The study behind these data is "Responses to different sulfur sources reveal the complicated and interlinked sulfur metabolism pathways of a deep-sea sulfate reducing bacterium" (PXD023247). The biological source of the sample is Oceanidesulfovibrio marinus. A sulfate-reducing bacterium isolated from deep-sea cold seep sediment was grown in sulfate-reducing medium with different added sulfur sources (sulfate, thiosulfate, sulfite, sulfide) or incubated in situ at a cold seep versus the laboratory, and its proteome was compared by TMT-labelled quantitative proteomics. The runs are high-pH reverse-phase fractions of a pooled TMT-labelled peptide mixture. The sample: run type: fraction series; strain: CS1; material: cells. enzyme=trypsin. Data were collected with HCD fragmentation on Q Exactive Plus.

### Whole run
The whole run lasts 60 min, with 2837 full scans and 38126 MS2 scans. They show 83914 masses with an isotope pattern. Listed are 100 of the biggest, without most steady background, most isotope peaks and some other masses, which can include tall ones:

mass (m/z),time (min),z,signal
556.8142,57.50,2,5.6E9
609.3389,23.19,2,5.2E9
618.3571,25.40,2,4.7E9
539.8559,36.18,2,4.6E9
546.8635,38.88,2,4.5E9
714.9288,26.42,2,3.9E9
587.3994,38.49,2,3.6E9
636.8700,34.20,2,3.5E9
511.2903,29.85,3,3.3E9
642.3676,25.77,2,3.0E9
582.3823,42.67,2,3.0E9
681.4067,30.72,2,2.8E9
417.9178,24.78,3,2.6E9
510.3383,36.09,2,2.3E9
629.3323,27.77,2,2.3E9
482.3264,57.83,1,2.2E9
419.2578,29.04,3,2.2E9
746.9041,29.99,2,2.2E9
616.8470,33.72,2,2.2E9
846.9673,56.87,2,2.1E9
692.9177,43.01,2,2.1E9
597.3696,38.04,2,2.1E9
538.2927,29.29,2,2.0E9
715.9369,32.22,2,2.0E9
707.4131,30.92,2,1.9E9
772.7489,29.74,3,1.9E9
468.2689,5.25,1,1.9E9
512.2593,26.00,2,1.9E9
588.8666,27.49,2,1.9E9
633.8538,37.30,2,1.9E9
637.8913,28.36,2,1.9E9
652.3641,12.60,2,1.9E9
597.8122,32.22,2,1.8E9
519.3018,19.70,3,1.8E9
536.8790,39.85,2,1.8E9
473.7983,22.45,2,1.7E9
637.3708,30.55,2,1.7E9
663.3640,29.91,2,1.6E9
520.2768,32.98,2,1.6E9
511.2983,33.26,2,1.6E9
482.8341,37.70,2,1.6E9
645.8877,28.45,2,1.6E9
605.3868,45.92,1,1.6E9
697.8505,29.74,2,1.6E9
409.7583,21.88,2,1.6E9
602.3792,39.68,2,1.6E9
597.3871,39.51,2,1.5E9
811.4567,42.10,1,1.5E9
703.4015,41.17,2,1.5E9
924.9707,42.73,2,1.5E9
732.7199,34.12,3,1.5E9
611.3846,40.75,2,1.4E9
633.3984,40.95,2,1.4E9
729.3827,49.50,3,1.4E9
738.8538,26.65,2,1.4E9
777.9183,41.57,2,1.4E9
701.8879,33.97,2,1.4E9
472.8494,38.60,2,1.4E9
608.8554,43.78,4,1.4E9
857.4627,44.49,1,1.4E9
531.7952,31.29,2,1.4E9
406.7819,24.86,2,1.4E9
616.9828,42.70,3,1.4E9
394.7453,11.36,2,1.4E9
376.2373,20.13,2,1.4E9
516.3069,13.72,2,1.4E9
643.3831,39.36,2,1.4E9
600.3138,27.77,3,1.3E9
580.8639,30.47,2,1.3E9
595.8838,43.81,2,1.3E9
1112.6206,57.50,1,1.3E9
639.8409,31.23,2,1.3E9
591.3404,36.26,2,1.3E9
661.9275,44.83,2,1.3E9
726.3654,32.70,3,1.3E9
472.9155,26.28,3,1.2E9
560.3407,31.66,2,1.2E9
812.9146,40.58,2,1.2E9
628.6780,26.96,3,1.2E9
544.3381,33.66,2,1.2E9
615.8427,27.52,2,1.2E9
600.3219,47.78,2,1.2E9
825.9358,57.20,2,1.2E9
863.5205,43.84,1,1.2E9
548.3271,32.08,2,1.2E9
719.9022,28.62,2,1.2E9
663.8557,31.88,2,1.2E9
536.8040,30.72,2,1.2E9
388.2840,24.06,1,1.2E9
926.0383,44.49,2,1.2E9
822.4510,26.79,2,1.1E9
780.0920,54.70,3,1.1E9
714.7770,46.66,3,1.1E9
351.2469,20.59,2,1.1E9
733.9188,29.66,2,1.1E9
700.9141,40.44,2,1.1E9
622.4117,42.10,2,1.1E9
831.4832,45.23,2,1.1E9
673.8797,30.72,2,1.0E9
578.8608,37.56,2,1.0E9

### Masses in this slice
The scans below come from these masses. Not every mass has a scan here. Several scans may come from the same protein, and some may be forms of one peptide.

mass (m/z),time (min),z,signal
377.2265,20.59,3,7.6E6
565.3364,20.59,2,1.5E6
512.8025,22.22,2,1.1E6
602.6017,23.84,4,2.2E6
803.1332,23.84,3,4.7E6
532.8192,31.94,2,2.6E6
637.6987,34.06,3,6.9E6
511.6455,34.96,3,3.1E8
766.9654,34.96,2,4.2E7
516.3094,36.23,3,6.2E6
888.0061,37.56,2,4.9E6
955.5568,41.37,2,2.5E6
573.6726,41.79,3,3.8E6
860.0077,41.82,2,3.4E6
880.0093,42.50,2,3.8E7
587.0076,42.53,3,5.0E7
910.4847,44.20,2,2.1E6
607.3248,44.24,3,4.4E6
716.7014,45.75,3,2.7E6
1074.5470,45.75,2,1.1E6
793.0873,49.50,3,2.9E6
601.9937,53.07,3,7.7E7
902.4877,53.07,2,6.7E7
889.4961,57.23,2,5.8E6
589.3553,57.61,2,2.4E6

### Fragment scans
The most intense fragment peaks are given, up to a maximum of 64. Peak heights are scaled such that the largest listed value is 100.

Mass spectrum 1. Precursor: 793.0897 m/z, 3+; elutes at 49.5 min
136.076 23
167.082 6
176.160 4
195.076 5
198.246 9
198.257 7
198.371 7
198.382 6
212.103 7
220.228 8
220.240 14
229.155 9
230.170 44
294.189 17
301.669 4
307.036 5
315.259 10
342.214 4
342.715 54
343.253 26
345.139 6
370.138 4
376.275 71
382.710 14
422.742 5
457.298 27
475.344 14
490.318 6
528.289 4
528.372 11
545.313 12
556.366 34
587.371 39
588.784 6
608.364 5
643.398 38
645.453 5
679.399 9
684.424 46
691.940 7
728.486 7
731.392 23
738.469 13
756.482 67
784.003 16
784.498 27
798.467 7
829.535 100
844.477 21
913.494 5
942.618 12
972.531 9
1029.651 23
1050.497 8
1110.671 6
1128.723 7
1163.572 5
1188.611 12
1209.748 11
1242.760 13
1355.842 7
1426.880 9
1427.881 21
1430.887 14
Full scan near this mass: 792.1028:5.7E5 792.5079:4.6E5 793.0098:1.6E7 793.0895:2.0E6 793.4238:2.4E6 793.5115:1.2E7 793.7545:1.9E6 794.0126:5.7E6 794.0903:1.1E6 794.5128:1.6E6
Peaks accounted for:
* 376.275 = y1+
* 490.318 = y2+
* 587.371 = y3+
* 294.189 = y3++
* 684.424 = y4+
* 342.715 = y4++
* 798.467 = y5+
* 913.494 = y6+
* 545.313 = b3+
* 731.392 = b4+
* 844.477 = b5+
* 972.531 = b6+
* 1188.611 = b8+
* 345.139 = internal-QTD
* 136.076 = Y immonium
* 230.170 = tag ion
Rank 1: [+229.1629]-SLDWIQTDYLDNPPNK[+229.1629]
P(correct): 0.98
From: Menaquinol oxidoreductase (DQK91_17335, A0A6P1ZDW8)

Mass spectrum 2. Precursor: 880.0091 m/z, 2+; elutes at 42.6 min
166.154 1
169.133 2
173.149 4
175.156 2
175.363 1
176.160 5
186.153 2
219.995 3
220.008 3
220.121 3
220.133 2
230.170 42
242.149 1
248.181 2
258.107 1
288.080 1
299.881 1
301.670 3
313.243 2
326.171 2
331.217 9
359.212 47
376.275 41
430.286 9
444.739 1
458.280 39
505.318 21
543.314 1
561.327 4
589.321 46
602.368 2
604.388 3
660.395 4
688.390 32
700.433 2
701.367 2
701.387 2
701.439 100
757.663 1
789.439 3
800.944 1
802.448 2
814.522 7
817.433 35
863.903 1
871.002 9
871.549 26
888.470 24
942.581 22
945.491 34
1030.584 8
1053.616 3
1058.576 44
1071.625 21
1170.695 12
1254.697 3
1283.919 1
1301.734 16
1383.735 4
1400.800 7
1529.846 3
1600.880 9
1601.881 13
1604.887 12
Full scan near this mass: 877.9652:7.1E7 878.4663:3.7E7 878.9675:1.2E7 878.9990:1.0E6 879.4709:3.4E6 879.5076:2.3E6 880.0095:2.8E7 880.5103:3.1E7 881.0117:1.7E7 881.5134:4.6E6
Peaks accounted for:
* 376.275 = y1+
* 505.318 = y2+
* 604.388 = y3+
* 701.439 = y4+
* 814.522 = y5+
* 871.549 = y6+
* 942.581 = y7+
* 1071.625 = y8+
* 1170.695 = y9+
* 1301.734 = y10+
* 1400.800 = y11+
* 359.212 = b1+
* 458.280 = b2+
* 589.321 = b3+
* 688.390 = b4+
* 817.433 = b5+
* 888.470 = b6+
* 945.491 = b7+
* 1058.576 = b8+
* 1254.697 = b10+
* 1383.735 = b11+
* 1053.616 = y8-H2O+
* 331.217 = a1+
* 430.286 = a2+
* 561.327 = a3+
* 660.395 = a4+
* 789.439 = a5+
* 1030.584 = a8+
* 871.002 = prec-H2O++
* 242.149 = internal-AGL
* 258.107 = internal-EAG
* 326.171 = internal-PVE
* 230.170 = tag ion
Rank 1: [+229.1629]-EVMVEAGLPVEK[+229.1629]
P(correct): 0.99
From: Menaquinol oxidoreductase (DQK91_17335, A0A6P1ZDW8)

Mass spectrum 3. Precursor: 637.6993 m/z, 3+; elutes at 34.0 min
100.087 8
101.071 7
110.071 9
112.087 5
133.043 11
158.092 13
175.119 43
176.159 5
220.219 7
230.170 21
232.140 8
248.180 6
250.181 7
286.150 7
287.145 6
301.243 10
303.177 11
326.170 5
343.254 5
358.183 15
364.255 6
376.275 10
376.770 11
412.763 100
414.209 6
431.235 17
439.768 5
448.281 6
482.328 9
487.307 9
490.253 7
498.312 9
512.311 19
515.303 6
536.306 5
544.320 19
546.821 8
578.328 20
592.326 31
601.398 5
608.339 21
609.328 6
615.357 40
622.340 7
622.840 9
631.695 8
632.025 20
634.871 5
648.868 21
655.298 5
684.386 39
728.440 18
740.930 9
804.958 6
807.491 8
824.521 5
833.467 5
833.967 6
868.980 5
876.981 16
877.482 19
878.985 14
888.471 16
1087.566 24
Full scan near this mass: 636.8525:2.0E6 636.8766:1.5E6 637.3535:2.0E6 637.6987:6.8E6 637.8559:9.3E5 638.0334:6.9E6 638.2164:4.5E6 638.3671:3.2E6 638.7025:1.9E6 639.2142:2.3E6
Peaks accounted for:
* 175.119 = y1+
* 303.177 = y3+
* 431.235 = y4+
* 544.320 = y5+
* 615.357 = y6+
* 728.440 = y7+
* 888.471 = y8+
* 1087.566 = y10+
* 343.254 = b1+
* 250.181 = b2++
* 824.521 = b5+
* 412.763 = b5++
* 448.281 = b6++
* 512.311 = b7++
* 592.326 = b8++
* 648.868 = b9++
* 684.386 = b10++
* 740.930 = b11++
* 804.958 = b12++
* 833.467 = b13++
* 868.980 = b14++
* 158.092 = y1-NH3+
* 286.150 = y3-NH3+
* 414.209 = y4-NH3+
* 482.328 = b2-NH3+
* 807.491 = b5-NH3+
* 439.768 = b6-NH3++
* 631.695 = prec-H2O+++
* 632.025 = prec-NH3+++
* 326.170 = internal-PLD
* 101.071 = Q immonium
* 112.087 = R-NH3 immonium
* 133.043 = C(cam) immonium
* 230.170 = tag ion
* 833.967 = b13++ isotope
Rank 1: [+229.1629]-IRPLDAQC[+57.0215]LAIQGAR
P(correct): 0.99
From: Zinc/iron-chelating domain-containing protein (DQK91_02280, A0A6P1ZN40)

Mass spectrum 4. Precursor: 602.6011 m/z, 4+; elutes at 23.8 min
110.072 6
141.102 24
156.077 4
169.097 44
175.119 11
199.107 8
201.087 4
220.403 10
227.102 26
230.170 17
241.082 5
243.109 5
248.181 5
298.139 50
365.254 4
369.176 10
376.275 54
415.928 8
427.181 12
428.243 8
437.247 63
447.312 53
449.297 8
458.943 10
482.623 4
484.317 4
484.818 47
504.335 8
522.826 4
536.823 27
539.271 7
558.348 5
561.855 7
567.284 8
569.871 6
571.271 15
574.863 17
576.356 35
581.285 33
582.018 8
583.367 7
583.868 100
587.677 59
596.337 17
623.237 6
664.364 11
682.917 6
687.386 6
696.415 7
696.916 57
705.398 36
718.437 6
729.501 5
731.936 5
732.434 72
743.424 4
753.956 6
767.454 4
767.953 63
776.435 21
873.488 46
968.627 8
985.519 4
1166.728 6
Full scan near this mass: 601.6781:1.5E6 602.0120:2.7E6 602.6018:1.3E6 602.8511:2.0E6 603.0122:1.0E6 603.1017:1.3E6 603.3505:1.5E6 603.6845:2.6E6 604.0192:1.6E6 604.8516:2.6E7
Peaks accounted for:
* 376.275 = y1+
* 447.312 = y2+
* 576.356 = y3+
* 705.398 = y4+
* 776.435 = y5+
* 873.488 = y6+
* 437.247 = y6++
* 729.501 = b3+
* 365.254 = b3++
* 449.297 = b5++
* 968.627 = b6+
* 484.818 = b6++
* 1166.728 = b8+
* 583.868 = b8++
* 696.916 = b10++
* 732.434 = b11++
* 767.953 = b12++
* 558.348 = y3-H2O+
* 687.386 = y4-H2O+
* 428.243 = y6-H2O++
* 574.863 = b8-H2O++
* 141.102 = internal-PA-CO
* 169.097 = internal-PA
* 199.107 = internal-PT
* 201.087 = internal-EA
* 227.102 = internal-PE
* 298.139 = internal-PEA
* 369.176 = internal-PEAA
* 427.181 = internal-PAEE
* 230.170 = tag ion
Rank 1: [+229.1629]-AAK[+229.1629]PAAPTPEAAPAEEAK[+229.1629]
P(correct): 0.99
From: Large ribosomal subunit protein bL17 (rplQ, A0ABX6NBQ7)

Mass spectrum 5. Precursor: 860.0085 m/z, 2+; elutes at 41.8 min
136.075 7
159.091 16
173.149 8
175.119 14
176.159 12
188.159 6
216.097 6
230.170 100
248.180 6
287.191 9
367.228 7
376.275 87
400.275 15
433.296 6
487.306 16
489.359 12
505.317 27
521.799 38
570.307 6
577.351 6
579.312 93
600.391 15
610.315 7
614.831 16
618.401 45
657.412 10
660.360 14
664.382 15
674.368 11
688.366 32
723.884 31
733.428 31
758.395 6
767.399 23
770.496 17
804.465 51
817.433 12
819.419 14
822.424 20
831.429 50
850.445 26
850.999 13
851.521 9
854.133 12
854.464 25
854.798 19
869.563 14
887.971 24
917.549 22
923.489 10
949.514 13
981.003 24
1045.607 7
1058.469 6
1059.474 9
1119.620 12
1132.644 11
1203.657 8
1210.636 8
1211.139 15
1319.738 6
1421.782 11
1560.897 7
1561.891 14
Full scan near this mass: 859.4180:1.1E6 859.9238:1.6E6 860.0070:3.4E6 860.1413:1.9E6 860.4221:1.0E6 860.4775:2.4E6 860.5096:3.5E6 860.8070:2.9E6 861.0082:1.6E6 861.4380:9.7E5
Peaks accounted for:
* 376.275 = y1+
* 433.296 = y2+
* 577.351 = y4+
* 664.382 = y5+
* 850.445 = y7+
* 949.514 = y8+
* 1119.620 = y10+
* 1319.738 = y12+
* 287.191 = b1+
* 400.275 = b2+
* 487.306 = b3+
* 600.391 = b4+
* 657.412 = b5+
* 770.496 = b6+
* 869.563 = b7+
* 850.999 = prec-H2O++
* 230.170 = tag ion
Rank 1: [+229.1629]-GLSLGLVGESGSGK[+229.1629]
P(correct): 0.99
From: ABC transporter ATP-binding protein (E8L03_05595, A0ABX6NCV2)

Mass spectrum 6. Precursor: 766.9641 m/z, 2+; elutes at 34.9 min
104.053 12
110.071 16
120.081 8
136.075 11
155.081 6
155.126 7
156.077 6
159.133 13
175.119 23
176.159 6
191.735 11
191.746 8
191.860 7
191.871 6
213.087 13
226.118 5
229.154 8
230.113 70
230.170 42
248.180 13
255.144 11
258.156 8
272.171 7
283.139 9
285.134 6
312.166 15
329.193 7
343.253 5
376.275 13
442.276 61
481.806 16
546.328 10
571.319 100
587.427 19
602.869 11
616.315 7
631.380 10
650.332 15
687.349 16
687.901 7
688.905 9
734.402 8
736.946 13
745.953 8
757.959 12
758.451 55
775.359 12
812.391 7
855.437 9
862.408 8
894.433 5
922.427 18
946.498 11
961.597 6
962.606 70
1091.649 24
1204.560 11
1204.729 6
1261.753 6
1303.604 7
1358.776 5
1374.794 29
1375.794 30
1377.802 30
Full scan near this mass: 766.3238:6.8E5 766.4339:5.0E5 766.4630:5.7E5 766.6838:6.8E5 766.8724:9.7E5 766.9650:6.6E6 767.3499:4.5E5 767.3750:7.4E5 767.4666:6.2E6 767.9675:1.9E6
Peaks accounted for:
* 175.119 = y1+
* 272.171 = y2+
* 329.193 = y3+
* 442.276 = y4+
* 571.319 = y5+
* 946.498 = y8+
* 587.427 = b1+
* 962.606 = b4+
* 481.806 = b4++
* 1091.649 = b5+
* 546.328 = b5++
* 1204.729 = b6+
* 602.869 = b6++
* 1261.753 = b7+
* 631.380 = b7++
* 255.144 = y2-NH3+
* 312.166 = y3-NH3+
* 757.959 = prec-H2O++
* 758.451 = prec-NH3++
* 155.081 = internal-GP
* 120.081 = F immonium
* 230.170 = tag ion
Rank 1: [+229.1629]-K[+229.1629]LFDEIGPR
P(correct): 0.99
From: Large ribosomal subunit protein bL17 (rplQ, A0ABX6NBQ7)

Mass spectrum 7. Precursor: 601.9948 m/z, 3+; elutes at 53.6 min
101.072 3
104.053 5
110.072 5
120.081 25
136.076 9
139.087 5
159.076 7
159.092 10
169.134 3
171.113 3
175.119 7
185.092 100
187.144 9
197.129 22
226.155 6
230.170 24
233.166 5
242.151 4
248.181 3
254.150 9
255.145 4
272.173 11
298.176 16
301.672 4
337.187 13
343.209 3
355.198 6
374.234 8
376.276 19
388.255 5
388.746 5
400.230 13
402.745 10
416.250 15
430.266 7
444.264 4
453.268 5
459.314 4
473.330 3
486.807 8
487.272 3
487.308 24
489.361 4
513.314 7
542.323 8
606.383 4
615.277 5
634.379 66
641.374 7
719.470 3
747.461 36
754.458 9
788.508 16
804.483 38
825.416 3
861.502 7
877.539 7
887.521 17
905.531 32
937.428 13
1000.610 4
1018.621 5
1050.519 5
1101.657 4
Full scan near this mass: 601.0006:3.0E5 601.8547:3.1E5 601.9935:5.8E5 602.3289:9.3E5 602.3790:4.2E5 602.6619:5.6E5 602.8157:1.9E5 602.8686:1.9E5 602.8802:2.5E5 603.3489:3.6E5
Peaks accounted for:
* 175.119 = y1+
* 272.173 = y2+
* 343.209 = y3+
* 400.230 = y4+
* 513.314 = y5+
* 641.374 = y6+
* 754.458 = y7+
* 487.272 = b3+
* 937.428 = b7+
* 1050.519 = b8+
* 255.145 = y2-NH3+
* 101.072 = Q immonium
* 104.053 = M immonium
* 120.081 = F immonium
* 230.170 = tag ion
Rank 1: [+229.1629]-GAEFMDGILQIGAPR
P(correct): 0.90
From: Menaquinol oxidoreductase (DQK91_17335, A0A6P1ZDW8)

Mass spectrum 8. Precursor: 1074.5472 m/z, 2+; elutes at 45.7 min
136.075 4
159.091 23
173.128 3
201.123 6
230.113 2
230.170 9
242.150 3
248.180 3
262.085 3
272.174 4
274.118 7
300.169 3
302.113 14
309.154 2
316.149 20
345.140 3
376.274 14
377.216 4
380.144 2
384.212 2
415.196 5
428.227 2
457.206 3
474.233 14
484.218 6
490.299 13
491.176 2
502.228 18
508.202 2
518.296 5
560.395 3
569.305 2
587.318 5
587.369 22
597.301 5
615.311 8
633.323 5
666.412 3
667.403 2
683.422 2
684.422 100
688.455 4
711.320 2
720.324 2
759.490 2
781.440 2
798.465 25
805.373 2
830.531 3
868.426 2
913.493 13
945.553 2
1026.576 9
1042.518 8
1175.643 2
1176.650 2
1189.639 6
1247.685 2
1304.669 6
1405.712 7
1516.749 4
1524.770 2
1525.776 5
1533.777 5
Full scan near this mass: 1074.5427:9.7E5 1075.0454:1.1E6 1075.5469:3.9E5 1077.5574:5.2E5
Against scan 1, this peptide measures about 229.17 Da lighter. The peaks in common include scan 1's y1+, y3+, y4+, y5+ and y6+. Moved by the same mass: that scan's b3+ to 316.149, b4+ to 502.228, b5+ to 615.311.
Peaks accounted for:
* 376.274 = y1+
* 587.369 = y3+
* 684.422 = y4+
* 798.465 = y5+
* 913.493 = y6+
* 1026.576 = y7+
* 1189.639 = y8+
* 1304.669 = y9+
* 1405.712 = y10+
* 1533.777 = y11+
* 201.123 = b2+
* 316.149 = b3+
* 502.228 = b4+
* 615.311 = b5+
* 666.412 = y4-H2O+
* 781.440 = y5-NH3+
* 1516.749 = y11-NH3+
* 484.218 = b4-H2O+
* 597.301 = b5-H2O+
* 173.128 = a2+
* 474.233 = a4+
* 587.318 = a5+
* 230.113 = internal-QT
* 242.150 = internal-IQ
* 272.174 = internal-WI-CO
* 274.118 = internal-DW-CO
* 300.169 = internal-WI
* 302.113 = internal-DW
* 309.154 = internal-NPP
* 345.140 = internal-QTD
* 380.144 = internal-TDY
* 415.196 = internal-LDW
* 428.227 = internal-WIQ
* 508.202 = internal-QTDY
* 136.075 = Y immonium
* 159.091 = W immonium
* 230.170 = tag ion
Rank 1: SLDWIQTDYLDNPPNK[+229.1629]
P(correct): 0.99
From: Menaquinol oxidoreductase (DQK91_17335, A0A6P1ZDW8)

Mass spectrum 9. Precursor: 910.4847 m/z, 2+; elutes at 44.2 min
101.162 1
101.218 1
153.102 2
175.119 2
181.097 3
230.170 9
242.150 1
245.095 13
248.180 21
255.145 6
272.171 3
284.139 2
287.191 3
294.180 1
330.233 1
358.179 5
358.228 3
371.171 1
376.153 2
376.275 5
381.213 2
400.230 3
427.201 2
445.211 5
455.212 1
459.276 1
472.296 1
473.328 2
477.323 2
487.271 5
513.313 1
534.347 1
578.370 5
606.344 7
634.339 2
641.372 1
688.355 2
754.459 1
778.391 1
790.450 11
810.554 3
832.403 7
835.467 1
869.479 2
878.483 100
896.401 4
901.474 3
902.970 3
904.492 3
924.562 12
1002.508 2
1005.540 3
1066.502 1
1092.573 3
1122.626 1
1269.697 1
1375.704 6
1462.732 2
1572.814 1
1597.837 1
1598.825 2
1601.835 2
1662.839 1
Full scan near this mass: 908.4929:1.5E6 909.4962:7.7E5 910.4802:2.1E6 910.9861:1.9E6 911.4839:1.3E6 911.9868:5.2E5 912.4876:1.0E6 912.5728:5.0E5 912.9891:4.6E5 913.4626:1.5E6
Against scan 7, the neutral mass is about 15.99 Da heavier. The peaks in common include that scan's b3+, y1+, y2+, y4+, y5+, y6+ and y7+. Shifted by that mass: that scan's b8+ to 1066.502.
Peaks accounted for:
* 175.119 = y1+
* 272.171 = y2+
* 400.230 = y4+
* 513.313 = y5+
* 641.372 = y6+
* 754.459 = y7+
* 924.562 = y9+
* 1462.732 = y13+
* 287.191 = b1+
* 358.228 = b2+
* 487.271 = b3+
* 634.339 = b4+
* 896.401 = b6+
* 1066.502 = b8+
* 255.145 = y2-NH3+
* 1122.626 = y11-CH4SO+
* 1269.697 = y12-CH4SO+
* 832.403 = b6-CH4SO+
* 1002.508 = b8-CH4SO+
* 330.233 = a2+
* 459.276 = a3+
* 606.344 = a4+
* 878.483 = prec-CH4SO++
* 901.474 = prec-H2O++
* 230.170 = tag ion
Rank 1: [+229.1629]-GAEFM[+15.9949]DGILQIGAPR
P(correct): 0.99
From: Menaquinol oxidoreductase (DQK91_17335, A0A6P1ZDW8)

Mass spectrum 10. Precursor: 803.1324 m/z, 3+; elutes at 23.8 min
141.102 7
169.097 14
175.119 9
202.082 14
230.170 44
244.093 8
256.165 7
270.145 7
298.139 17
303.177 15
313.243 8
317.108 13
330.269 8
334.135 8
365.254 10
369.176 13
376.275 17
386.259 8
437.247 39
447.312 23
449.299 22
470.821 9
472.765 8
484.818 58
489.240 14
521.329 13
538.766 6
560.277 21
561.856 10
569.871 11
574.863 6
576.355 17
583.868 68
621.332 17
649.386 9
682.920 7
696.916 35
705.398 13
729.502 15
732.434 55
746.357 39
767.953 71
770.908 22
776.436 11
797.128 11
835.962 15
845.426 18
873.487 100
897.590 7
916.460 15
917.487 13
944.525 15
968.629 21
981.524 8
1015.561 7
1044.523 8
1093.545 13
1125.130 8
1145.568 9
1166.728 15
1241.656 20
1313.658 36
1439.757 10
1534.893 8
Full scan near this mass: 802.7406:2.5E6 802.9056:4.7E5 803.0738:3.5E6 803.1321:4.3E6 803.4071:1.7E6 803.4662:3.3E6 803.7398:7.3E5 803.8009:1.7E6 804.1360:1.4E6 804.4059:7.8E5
The same neutral mass as scan 4, at another charge and at about the same time. The peaks in common include scan 4's b12++, y1+, y2+, y3+, y4+, y5+, y6+ and y6++.
Peaks accounted for:
* 376.275 = y1+
* 447.312 = y2+
* 576.355 = y3+
* 705.398 = y4+
* 776.436 = y5+
* 873.487 = y6+
* 437.247 = y6++
* 944.525 = y7+
* 472.765 = y7++
* 1015.561 = y8+
* 1241.656 = y10+
* 621.332 = y10++
* 1439.757 = y12+
* 729.502 = b3+
* 365.254 = b3++
* 897.590 = b5+
* 449.299 = b5++
* 968.629 = b6+
* 484.818 = b6++
* 1166.728 = b8+
* 583.868 = b8++
* 696.916 = b10++
* 732.434 = b11++
* 1534.893 = b12+
* 767.953 = b12++
* 574.863 = b8-H2O++
* 797.128 = prec-H2O+++
* 141.102 = internal-PA-CO
* 169.097 = internal-PA
* 270.145 = internal-APT
* 298.139 = internal-PEA
* 369.176 = internal-PEAA
* 230.170 = tag ion
Rank 1: [+229.1629]-AAK[+229.1629]PAAPTPEAAPAEEAK[+229.1629]
P(correct): 0.99
From: Large ribosomal subunit protein bL17 (rplQ, A0ABX6NBQ7)

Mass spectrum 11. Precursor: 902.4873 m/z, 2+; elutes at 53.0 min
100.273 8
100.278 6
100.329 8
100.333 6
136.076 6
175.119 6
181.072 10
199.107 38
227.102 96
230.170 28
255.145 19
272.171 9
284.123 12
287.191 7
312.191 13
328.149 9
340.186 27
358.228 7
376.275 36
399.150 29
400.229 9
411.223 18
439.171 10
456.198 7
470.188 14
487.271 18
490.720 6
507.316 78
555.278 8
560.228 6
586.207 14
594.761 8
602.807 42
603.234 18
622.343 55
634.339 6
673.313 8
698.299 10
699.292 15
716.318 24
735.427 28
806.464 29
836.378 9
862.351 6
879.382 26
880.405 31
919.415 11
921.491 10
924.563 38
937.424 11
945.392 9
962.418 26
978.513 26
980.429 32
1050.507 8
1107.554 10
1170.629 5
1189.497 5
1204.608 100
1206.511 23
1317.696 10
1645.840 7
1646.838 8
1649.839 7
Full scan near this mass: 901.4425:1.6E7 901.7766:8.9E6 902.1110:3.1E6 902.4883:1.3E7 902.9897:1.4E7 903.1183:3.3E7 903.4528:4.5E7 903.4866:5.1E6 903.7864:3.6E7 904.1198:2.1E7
Same neutral mass as scan 7, at another charge. Shared peaks include that scan's b3+, b7+, b8+, y1+, y2+ and y4+.
Peaks accounted for:
* 175.119 = y1+
* 272.171 = y2+
* 400.229 = y4+
* 924.563 = y9+
* 1170.629 = y11+
* 1317.696 = y12+
* 287.191 = b1+
* 358.228 = b2+
* 487.271 = b3+
* 634.339 = b4+
* 880.405 = b6+
* 937.424 = b7+
* 1050.507 = b8+
* 255.145 = y2-NH3+
* 919.415 = b7-H2O+
* 230.170 = tag ion
Rank 1: [+229.1629]-GAEFMDGILQIGAPR
P(correct): 0.99
From: Menaquinol oxidoreductase (DQK91_17335, A0A6P1ZDW8)

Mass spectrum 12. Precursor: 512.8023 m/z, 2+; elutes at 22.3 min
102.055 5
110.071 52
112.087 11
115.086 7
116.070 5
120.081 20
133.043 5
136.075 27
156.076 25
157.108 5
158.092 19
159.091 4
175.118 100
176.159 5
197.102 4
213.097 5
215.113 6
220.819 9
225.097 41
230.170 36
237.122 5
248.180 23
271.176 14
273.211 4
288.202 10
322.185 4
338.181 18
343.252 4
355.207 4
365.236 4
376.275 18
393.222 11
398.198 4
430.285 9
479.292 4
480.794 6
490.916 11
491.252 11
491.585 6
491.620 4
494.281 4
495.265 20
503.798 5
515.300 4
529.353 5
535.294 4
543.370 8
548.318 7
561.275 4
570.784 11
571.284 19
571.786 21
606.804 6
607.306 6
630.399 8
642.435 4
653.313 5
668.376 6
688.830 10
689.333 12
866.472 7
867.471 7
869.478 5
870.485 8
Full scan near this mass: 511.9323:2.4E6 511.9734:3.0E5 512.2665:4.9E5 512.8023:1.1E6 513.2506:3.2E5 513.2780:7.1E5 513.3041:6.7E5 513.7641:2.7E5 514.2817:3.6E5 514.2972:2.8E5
Peaks accounted for:
* 175.118 = y1+
* 430.285 = b2+
* 529.353 = b3+
* 630.399 = b4+
* 157.108 = y1-H2O+
* 158.092 = y1-NH3+
* 215.113 = y2-NH3+
* 503.798 = prec-H2O++
* 112.087 = R-NH3 immonium
* 136.075 = Y immonium
* 230.170 = tag ion
Rank 1: [+229.1629]-SLVTYGR
P(correct): 0.95
From: Large ribosomal subunit protein bL17 (rplQ, A0ABX6NBQ7)

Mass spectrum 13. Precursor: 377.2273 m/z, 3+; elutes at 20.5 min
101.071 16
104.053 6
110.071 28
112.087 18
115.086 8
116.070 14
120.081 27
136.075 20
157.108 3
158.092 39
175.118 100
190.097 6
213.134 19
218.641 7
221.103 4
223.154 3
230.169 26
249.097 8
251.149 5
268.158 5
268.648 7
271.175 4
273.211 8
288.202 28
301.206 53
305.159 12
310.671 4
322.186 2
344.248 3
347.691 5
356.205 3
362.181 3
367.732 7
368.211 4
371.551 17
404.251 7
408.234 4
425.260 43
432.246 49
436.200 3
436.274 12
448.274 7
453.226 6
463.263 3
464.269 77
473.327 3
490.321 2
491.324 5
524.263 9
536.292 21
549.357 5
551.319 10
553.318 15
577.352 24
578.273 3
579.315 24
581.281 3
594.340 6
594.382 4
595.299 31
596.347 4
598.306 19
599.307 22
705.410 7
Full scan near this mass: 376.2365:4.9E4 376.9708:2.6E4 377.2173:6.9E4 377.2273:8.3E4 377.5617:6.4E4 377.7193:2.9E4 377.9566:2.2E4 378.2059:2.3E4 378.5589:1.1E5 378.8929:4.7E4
Peaks accounted for:
* 175.118 = y1+
* 288.202 = y2+
* 425.260 = y3+
* 213.134 = y3++
* 553.318 = y4+
* 301.206 = b1+
* 464.269 = b2+
* 577.352 = b3+
* 705.410 = b4+
* 157.108 = y1-H2O+
* 158.092 = y1-NH3+
* 271.175 = y2-NH3+
* 408.234 = y3-NH3+
* 536.292 = y4-NH3+
* 268.648 = y4-NH3++
* 273.211 = a1+
* 436.274 = a2+
* 549.357 = a3+
* 371.551 = prec-NH3+++
* 223.154 = internal-HL-CO
* 251.149 = internal-HL
* 101.071 = Q immonium
* 110.071 = H immonium
* 112.087 = R-NH3 immonium
* 136.075 = Y immonium
* 230.169 = tag ion
Rank 1: [+229.1629]-AYLQHLR
P(correct): 0.99
From: Uncharacterized protein (E8L03_11140, A0ABX6NH35)

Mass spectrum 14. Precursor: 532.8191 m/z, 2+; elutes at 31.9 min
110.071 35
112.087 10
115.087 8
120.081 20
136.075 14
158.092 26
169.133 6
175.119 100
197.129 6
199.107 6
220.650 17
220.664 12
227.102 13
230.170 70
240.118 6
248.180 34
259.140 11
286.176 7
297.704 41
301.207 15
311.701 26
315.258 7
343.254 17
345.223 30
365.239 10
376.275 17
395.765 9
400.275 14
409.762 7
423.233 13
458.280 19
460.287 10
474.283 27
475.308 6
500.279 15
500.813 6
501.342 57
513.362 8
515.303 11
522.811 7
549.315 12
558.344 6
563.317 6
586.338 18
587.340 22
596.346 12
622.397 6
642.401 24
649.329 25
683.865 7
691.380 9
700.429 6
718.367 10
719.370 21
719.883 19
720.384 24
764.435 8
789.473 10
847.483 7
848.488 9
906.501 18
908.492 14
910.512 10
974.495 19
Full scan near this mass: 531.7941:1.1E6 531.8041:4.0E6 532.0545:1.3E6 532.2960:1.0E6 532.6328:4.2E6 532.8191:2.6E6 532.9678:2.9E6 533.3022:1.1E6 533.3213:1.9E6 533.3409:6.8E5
Peaks accounted for:
* 175.119 = y1+
* 423.233 = y3+
* 764.435 = y6+
* 301.207 = b1+
* 400.275 = b2+
* 513.362 = b3+
* 642.401 = b4+
* 789.473 = b5+
* 158.092 = y1-NH3+
* 259.140 = y2-NH3+
* 112.087 = R-NH3 immonium
* 120.081 = F immonium
* 230.170 = tag ion
Rank 1: [+229.1629]-AVIEFTR
P(correct): 0.98
From: Large ribosomal subunit protein bL17 (rplQ, A0ABX6NBQ7)

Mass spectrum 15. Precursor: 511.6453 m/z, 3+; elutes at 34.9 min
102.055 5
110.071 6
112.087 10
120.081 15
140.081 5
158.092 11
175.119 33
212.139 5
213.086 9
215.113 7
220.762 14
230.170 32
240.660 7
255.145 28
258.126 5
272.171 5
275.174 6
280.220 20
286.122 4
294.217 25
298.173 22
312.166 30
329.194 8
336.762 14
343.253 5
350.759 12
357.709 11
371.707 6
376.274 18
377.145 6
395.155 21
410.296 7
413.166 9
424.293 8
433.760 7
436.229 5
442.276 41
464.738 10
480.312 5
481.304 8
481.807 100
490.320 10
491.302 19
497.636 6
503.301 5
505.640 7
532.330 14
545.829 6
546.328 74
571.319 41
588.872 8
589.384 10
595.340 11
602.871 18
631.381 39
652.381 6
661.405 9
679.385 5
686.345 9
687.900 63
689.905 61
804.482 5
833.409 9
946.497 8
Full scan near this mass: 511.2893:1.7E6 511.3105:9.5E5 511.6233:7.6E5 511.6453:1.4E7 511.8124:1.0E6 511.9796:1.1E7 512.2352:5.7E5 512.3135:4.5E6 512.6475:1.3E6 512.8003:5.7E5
The same neutral mass as scan 6, at another charge and at about the same time. The peaks in common include that scan's b6++, b7++, y1+, y2+, y3+, y4+, y5+ and y8+.
Peaks accounted for:
* 175.119 = y1+
* 272.171 = y2+
* 329.194 = y3+
* 442.276 = y4+
* 571.319 = y5+
* 686.345 = y6+
* 833.409 = y7+
* 946.497 = y8+
* 294.217 = b1++
* 350.759 = b2++
* 424.293 = b3++
* 481.807 = b4++
* 546.328 = b5++
* 602.871 = b6++
* 631.381 = b7++
* 158.092 = y1-NH3+
* 255.145 = y2-NH3+
* 312.166 = y3-NH3+
* 505.640 = prec-H2O+++
* 102.055 = E immonium
* 112.087 = R-NH3 immonium
* 120.081 = F immonium
* 230.170 = tag ion
Rank 1: [+229.1629]-K[+229.1629]LFDEIGPR
P(correct): 0.99
From: Large ribosomal subunit protein bL17 (rplQ, A0ABX6NBQ7)

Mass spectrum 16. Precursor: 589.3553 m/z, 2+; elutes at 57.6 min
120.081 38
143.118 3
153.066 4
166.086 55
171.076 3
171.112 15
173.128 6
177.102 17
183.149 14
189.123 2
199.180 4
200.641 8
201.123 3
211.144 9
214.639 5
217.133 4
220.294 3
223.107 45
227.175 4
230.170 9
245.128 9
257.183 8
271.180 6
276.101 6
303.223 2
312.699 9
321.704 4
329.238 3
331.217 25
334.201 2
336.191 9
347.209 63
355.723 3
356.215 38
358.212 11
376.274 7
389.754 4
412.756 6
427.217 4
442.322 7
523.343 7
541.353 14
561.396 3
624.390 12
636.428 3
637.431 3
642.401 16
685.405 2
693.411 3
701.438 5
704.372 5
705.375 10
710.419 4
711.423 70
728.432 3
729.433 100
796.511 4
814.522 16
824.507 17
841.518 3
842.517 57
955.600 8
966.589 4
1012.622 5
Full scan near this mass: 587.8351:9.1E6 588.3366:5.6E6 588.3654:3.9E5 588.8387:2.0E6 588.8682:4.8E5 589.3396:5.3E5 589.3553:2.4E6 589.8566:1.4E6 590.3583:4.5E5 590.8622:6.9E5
Peaks accounted for: none made
Rank 1: no confident match

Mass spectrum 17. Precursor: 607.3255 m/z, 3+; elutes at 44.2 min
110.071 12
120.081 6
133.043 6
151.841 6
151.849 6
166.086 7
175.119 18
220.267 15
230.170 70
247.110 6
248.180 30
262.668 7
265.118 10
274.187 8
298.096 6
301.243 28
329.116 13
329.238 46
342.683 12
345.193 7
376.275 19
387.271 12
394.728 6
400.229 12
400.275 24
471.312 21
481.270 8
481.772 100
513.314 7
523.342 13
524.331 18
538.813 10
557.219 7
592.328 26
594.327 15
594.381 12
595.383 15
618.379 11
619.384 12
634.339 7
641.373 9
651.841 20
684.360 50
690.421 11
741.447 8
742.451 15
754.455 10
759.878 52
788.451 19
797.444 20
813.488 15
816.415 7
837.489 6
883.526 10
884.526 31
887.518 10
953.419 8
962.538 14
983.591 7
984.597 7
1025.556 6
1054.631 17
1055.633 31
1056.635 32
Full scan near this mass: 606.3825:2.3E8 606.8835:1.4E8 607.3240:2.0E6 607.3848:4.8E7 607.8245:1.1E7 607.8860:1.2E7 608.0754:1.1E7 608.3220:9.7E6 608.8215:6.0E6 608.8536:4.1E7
Same neutral mass as scan 9, in a different charge state and at about the same time. Recurring here: scan 9's b4+, y1+, y4+, y5+, y6+ and y7+.
Peaks accounted for:
* 175.119 = y1+
* 400.229 = y4+
* 513.314 = y5+
* 641.373 = y6+
* 754.455 = y7+
* 634.339 = b4+
* 953.419 = b7+
* 120.081 = F immonium
* 230.170 = tag ion
Rank 1: [+229.1629]-GAEFM[+15.9949]DGILQIGAPR
P(correct): 0.90
From: Menaquinol oxidoreductase (DQK91_17335, A0A6P1ZDW8)
Probably mixed in: [+229.1629]-VAAFAFK[+229.1629] [z=2] - y1+ 376.275, b2+ 400.275, b3+ 471.312, y2+ 523.342, y3+ 594.381, b4+ 618.379, y4+ 741.447, y6+ 883.526

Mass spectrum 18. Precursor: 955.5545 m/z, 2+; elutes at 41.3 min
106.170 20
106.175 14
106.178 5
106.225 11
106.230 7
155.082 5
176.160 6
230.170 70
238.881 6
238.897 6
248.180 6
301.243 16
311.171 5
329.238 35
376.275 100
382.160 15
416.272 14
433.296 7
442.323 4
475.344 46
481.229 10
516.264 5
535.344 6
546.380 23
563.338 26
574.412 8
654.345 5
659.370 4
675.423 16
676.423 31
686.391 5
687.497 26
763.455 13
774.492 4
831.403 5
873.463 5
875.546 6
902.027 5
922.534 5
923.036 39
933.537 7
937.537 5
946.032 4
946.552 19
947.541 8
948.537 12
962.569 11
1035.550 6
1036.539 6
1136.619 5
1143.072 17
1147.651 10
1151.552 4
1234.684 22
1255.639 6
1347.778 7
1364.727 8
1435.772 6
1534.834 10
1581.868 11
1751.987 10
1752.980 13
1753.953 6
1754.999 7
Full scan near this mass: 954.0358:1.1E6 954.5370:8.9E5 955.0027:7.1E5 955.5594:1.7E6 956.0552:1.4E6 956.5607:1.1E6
Peaks accounted for:
* 376.275 = y1+
* 475.344 = y2+
* 546.380 = y3+
* 675.423 = y4+
* 774.492 = y5+
* 875.546 = y6+
* 962.569 = y7+
* 1147.651 = y9+
* 1234.684 = y10+
* 1347.778 = y11+
* 1581.868 = y13+
* 329.238 = b1+
* 416.272 = b2+
* 563.338 = b3+
* 676.423 = b4+
* 763.455 = b5+
* 948.537 = b7+
* 1136.619 = b9+
* 1364.727 = b11+
* 1435.772 = b12+
* 1534.834 = b13+
* 301.243 = a1+
* 535.344 = a3+
* 946.552 = prec-H2O++
* 230.170 = tag ion
Rank 1: [+229.1629]-VSFISGQSTVEAVK[+229.1629]
P(correct): 0.99
From: ABC transporter ATP-binding protein (E8L03_05595, A0ABX6NCV2)

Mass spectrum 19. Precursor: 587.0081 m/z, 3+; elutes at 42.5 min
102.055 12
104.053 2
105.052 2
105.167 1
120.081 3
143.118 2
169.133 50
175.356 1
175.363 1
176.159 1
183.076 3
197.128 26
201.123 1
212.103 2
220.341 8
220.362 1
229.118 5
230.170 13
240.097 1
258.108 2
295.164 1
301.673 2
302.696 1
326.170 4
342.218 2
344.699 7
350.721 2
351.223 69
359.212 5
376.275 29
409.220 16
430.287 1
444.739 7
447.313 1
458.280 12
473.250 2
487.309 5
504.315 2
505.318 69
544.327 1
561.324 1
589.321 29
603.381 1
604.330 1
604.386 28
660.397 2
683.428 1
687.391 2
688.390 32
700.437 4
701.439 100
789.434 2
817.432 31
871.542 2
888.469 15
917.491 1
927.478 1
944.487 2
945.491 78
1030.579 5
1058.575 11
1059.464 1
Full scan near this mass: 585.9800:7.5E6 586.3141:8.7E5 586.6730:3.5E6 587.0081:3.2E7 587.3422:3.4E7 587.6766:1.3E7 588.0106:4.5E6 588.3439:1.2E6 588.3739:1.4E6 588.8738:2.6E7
The same neutral mass as scan 2, at another charge and at about the same time. Shared peaks include scan 2's b6+, b7+, b8+, y1+, y2+, y3+, y4+ and y6+.
Peaks accounted for:
* 376.275 = y1+
* 505.318 = y2+
* 604.386 = y3+
* 302.696 = y3++
* 701.439 = y4+
* 351.223 = y4++
* 871.542 = y6+
* 359.212 = b1+
* 458.280 = b2+
* 589.321 = b3+
* 688.390 = b4+
* 817.432 = b5+
* 888.469 = b6+
* 945.491 = b7+
* 1058.575 = b8+
* 487.309 = y2-H2O+
* 683.428 = y4-H2O+
* 342.218 = y4-H2O++
* 927.478 = b7-H2O+
* 430.287 = a2+
* 561.324 = a3+
* 660.397 = a4+
* 789.434 = a5+
* 917.491 = a7+
* 1030.579 = a8+
* 169.133 = internal-PV-CO
* 197.128 = internal-PV
* 201.123 = internal-VE-CO
* 229.118 = internal-VE
* 240.097 = internal-EAG-H2O
* 258.108 = internal-EAG
* 326.170 = internal-PVE
* 102.055 = E immonium
* 104.053 = M immonium
* 230.170 = tag ion
Rank 1: [+229.1629]-EVMVEAGLPVEK[+229.1629]
P(correct): 0.99
From: Menaquinol oxidoreductase (DQK91_17335, A0A6P1ZDW8)

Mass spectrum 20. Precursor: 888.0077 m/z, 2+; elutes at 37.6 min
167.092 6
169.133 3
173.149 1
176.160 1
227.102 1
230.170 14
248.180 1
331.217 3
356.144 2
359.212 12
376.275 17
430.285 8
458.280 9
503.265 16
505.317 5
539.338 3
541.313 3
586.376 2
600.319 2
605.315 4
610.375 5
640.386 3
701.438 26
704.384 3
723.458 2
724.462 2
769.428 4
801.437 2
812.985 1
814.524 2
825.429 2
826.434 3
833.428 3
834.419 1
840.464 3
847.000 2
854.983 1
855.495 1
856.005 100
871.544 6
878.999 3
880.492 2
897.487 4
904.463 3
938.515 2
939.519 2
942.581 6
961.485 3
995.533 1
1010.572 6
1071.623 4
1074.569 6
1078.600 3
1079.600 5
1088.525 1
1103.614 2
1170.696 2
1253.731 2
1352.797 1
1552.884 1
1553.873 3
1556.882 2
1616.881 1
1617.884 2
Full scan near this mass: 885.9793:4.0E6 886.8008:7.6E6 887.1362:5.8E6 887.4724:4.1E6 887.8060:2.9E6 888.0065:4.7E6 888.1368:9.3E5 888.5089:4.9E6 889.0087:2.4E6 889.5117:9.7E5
Relative to scan 2, this peptide measures about 16.00 Da heavier. Recurring here: that scan's y1+, y2+, y4+, y5+, y6+, y7+, y8+ and y9+. Shifted by that mass: scan 2's b3+ to 605.315, b4+ to 704.384, b5+ to 833.428, b6+ to 904.463, b7+ to 961.485.
Peaks accounted for:
* 376.275 = y1+
* 505.317 = y2+
* 701.438 = y4+
* 814.524 = y5+
* 871.544 = y6+
* 942.581 = y7+
* 1071.623 = y8+
* 1170.696 = y9+
* 359.212 = b1+
* 458.280 = b2+
* 605.315 = b3+
* 704.384 = b4+
* 833.428 = b5+
* 904.463 = b6+
* 961.485 = b7+
* 1074.569 = b8+
* 586.376 = y3-H2O+
* 1253.731 = y10-CH4SO+
* 1352.797 = y11-CH4SO+
* 640.386 = b4-CH4SO+
* 769.428 = b5-CH4SO+
* 840.464 = b6-CH4SO+
* 897.487 = b7-CH4SO+
* 1010.572 = b8-CH4SO+
* 331.217 = a1+
* 430.285 = a2+
* 856.005 = prec-CH4SO++
* 878.999 = prec-H2O++
* 230.170 = tag ion
Rank 1: [+229.1629]-EVM[+15.9949]VEAGLPVEK[+229.1629]
P(correct): 0.99
From: Menaquinol oxidoreductase (DQK91_17335, A0A6P1ZDW8)
Probably mixed in: [+229.1629]-SADPPQIGPVQNM[+15.9949]PEEIAYK[+229.1629] [z=3] - b3+ 503.265, y2+ 539.338, b4+ 600.319, y3+ 610.375, y4+ 723.458, b6+ 825.429, b7+ 938.515, b8+ 995.533, y7+ 1078.600

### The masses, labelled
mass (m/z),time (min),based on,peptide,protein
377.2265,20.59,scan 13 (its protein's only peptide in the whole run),[+229.1629]-AYLQHLR,Uncharacterized protein (A0ABX6NH35) (rests on one peptide)
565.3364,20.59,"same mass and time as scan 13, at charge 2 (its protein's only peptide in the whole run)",[+229.1629]-AYLQHLR,Uncharacterized protein (A0ABX6NH35) (rests on one peptide)
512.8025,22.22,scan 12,[+229.1629]-SLVTYGR,rplQ
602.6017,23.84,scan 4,[+229.1629]-AAK[+229.1629]PAAPTPEAAPAEEAK[+229.1629],rplQ
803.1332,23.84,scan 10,[+229.1629]-AAK[+229.1629]PAAPTPEAAPAEEAK[+229.1629],rplQ
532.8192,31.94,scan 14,[+229.1629]-AVIEFTR,rplQ
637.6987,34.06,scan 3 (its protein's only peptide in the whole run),[+229.1629]-IRPLDAQC[+57.0215]LAIQGAR,Zinc/iron-chelating domain-containing protein (A0A6P1ZN40) (rests on one peptide)
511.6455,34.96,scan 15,[+229.1629]-K[+229.1629]LFDEIGPR,rplQ
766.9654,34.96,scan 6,[+229.1629]-K[+229.1629]LFDEIGPR,rplQ
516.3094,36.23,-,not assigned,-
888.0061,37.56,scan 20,[+229.1629]-EVM[+15.9949]VEAGLPVEK[+229.1629],Menaquinol oxidoreductase (A0A6P1ZDW8)
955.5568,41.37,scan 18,[+229.1629]-VSFISGQSTVEAVK[+229.1629],ABC transporter ATP-binding protein (A0ABX6NCV2)
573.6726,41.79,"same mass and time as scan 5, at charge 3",[+229.1629]-GLSLGLVGESGSGK[+229.1629],ABC transporter ATP-binding protein (A0ABX6NCV2)
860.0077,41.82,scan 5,[+229.1629]-GLSLGLVGESGSGK[+229.1629],ABC transporter ATP-binding protein (A0ABX6NCV2)
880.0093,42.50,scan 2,[+229.1629]-EVMVEAGLPVEK[+229.1629],Menaquinol oxidoreductase (A0A6P1ZDW8)
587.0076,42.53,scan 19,[+229.1629]-EVMVEAGLPVEK[+229.1629],Menaquinol oxidoreductase (A0A6P1ZDW8)
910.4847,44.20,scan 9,[+229.1629]-GAEFM[+15.9949]DGILQIGAPR,Menaquinol oxidoreductase (A0A6P1ZDW8)
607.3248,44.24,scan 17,[+229.1629]-GAEFM[+15.9949]DGILQIGAPR,Menaquinol oxidoreductase (A0A6P1ZDW8)
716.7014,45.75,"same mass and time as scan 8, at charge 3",SLDWIQTDYLDNPPNK[+229.1629],Menaquinol oxidoreductase (A0A6P1ZDW8)
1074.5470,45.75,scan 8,SLDWIQTDYLDNPPNK[+229.1629],Menaquinol oxidoreductase (A0A6P1ZDW8)
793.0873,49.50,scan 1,[+229.1629]-SLDWIQTDYLDNPPNK[+229.1629],Menaquinol oxidoreductase (A0A6P1ZDW8)
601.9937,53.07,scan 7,[+229.1629]-GAEFMDGILQIGAPR,Menaquinol oxidoreductase (A0A6P1ZDW8)
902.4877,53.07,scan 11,[+229.1629]-GAEFMDGILQIGAPR,Menaquinol oxidoreductase (A0A6P1ZDW8)
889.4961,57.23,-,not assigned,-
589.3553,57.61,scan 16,not assigned,-

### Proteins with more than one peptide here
- Scans 1, 2, 7, 8, 9, 11, 17, 19 and 20: 3 peptides of Menaquinol oxidoreductase (DQK91_17335, A0A6P1ZDW8). These scans cover residues 70-85, 159-173 and 320-331 of its 344 residues.
- Scans 4, 6, 10, 12, 14 and 15: 4 peptides of Large ribosomal subunit protein bL17 (rplQ, A0ABX6NBQ7). These scans cover residues 27-33, 78-86, 112-118 and 134-151 of its 196 residues.
- Scans 5 and 18: 2 peptides of ABC transporter ATP-binding protein (E8L03_05595, A0ABX6NCV2). These scans cover residues 12-25 and 311-324 of its 540 residues.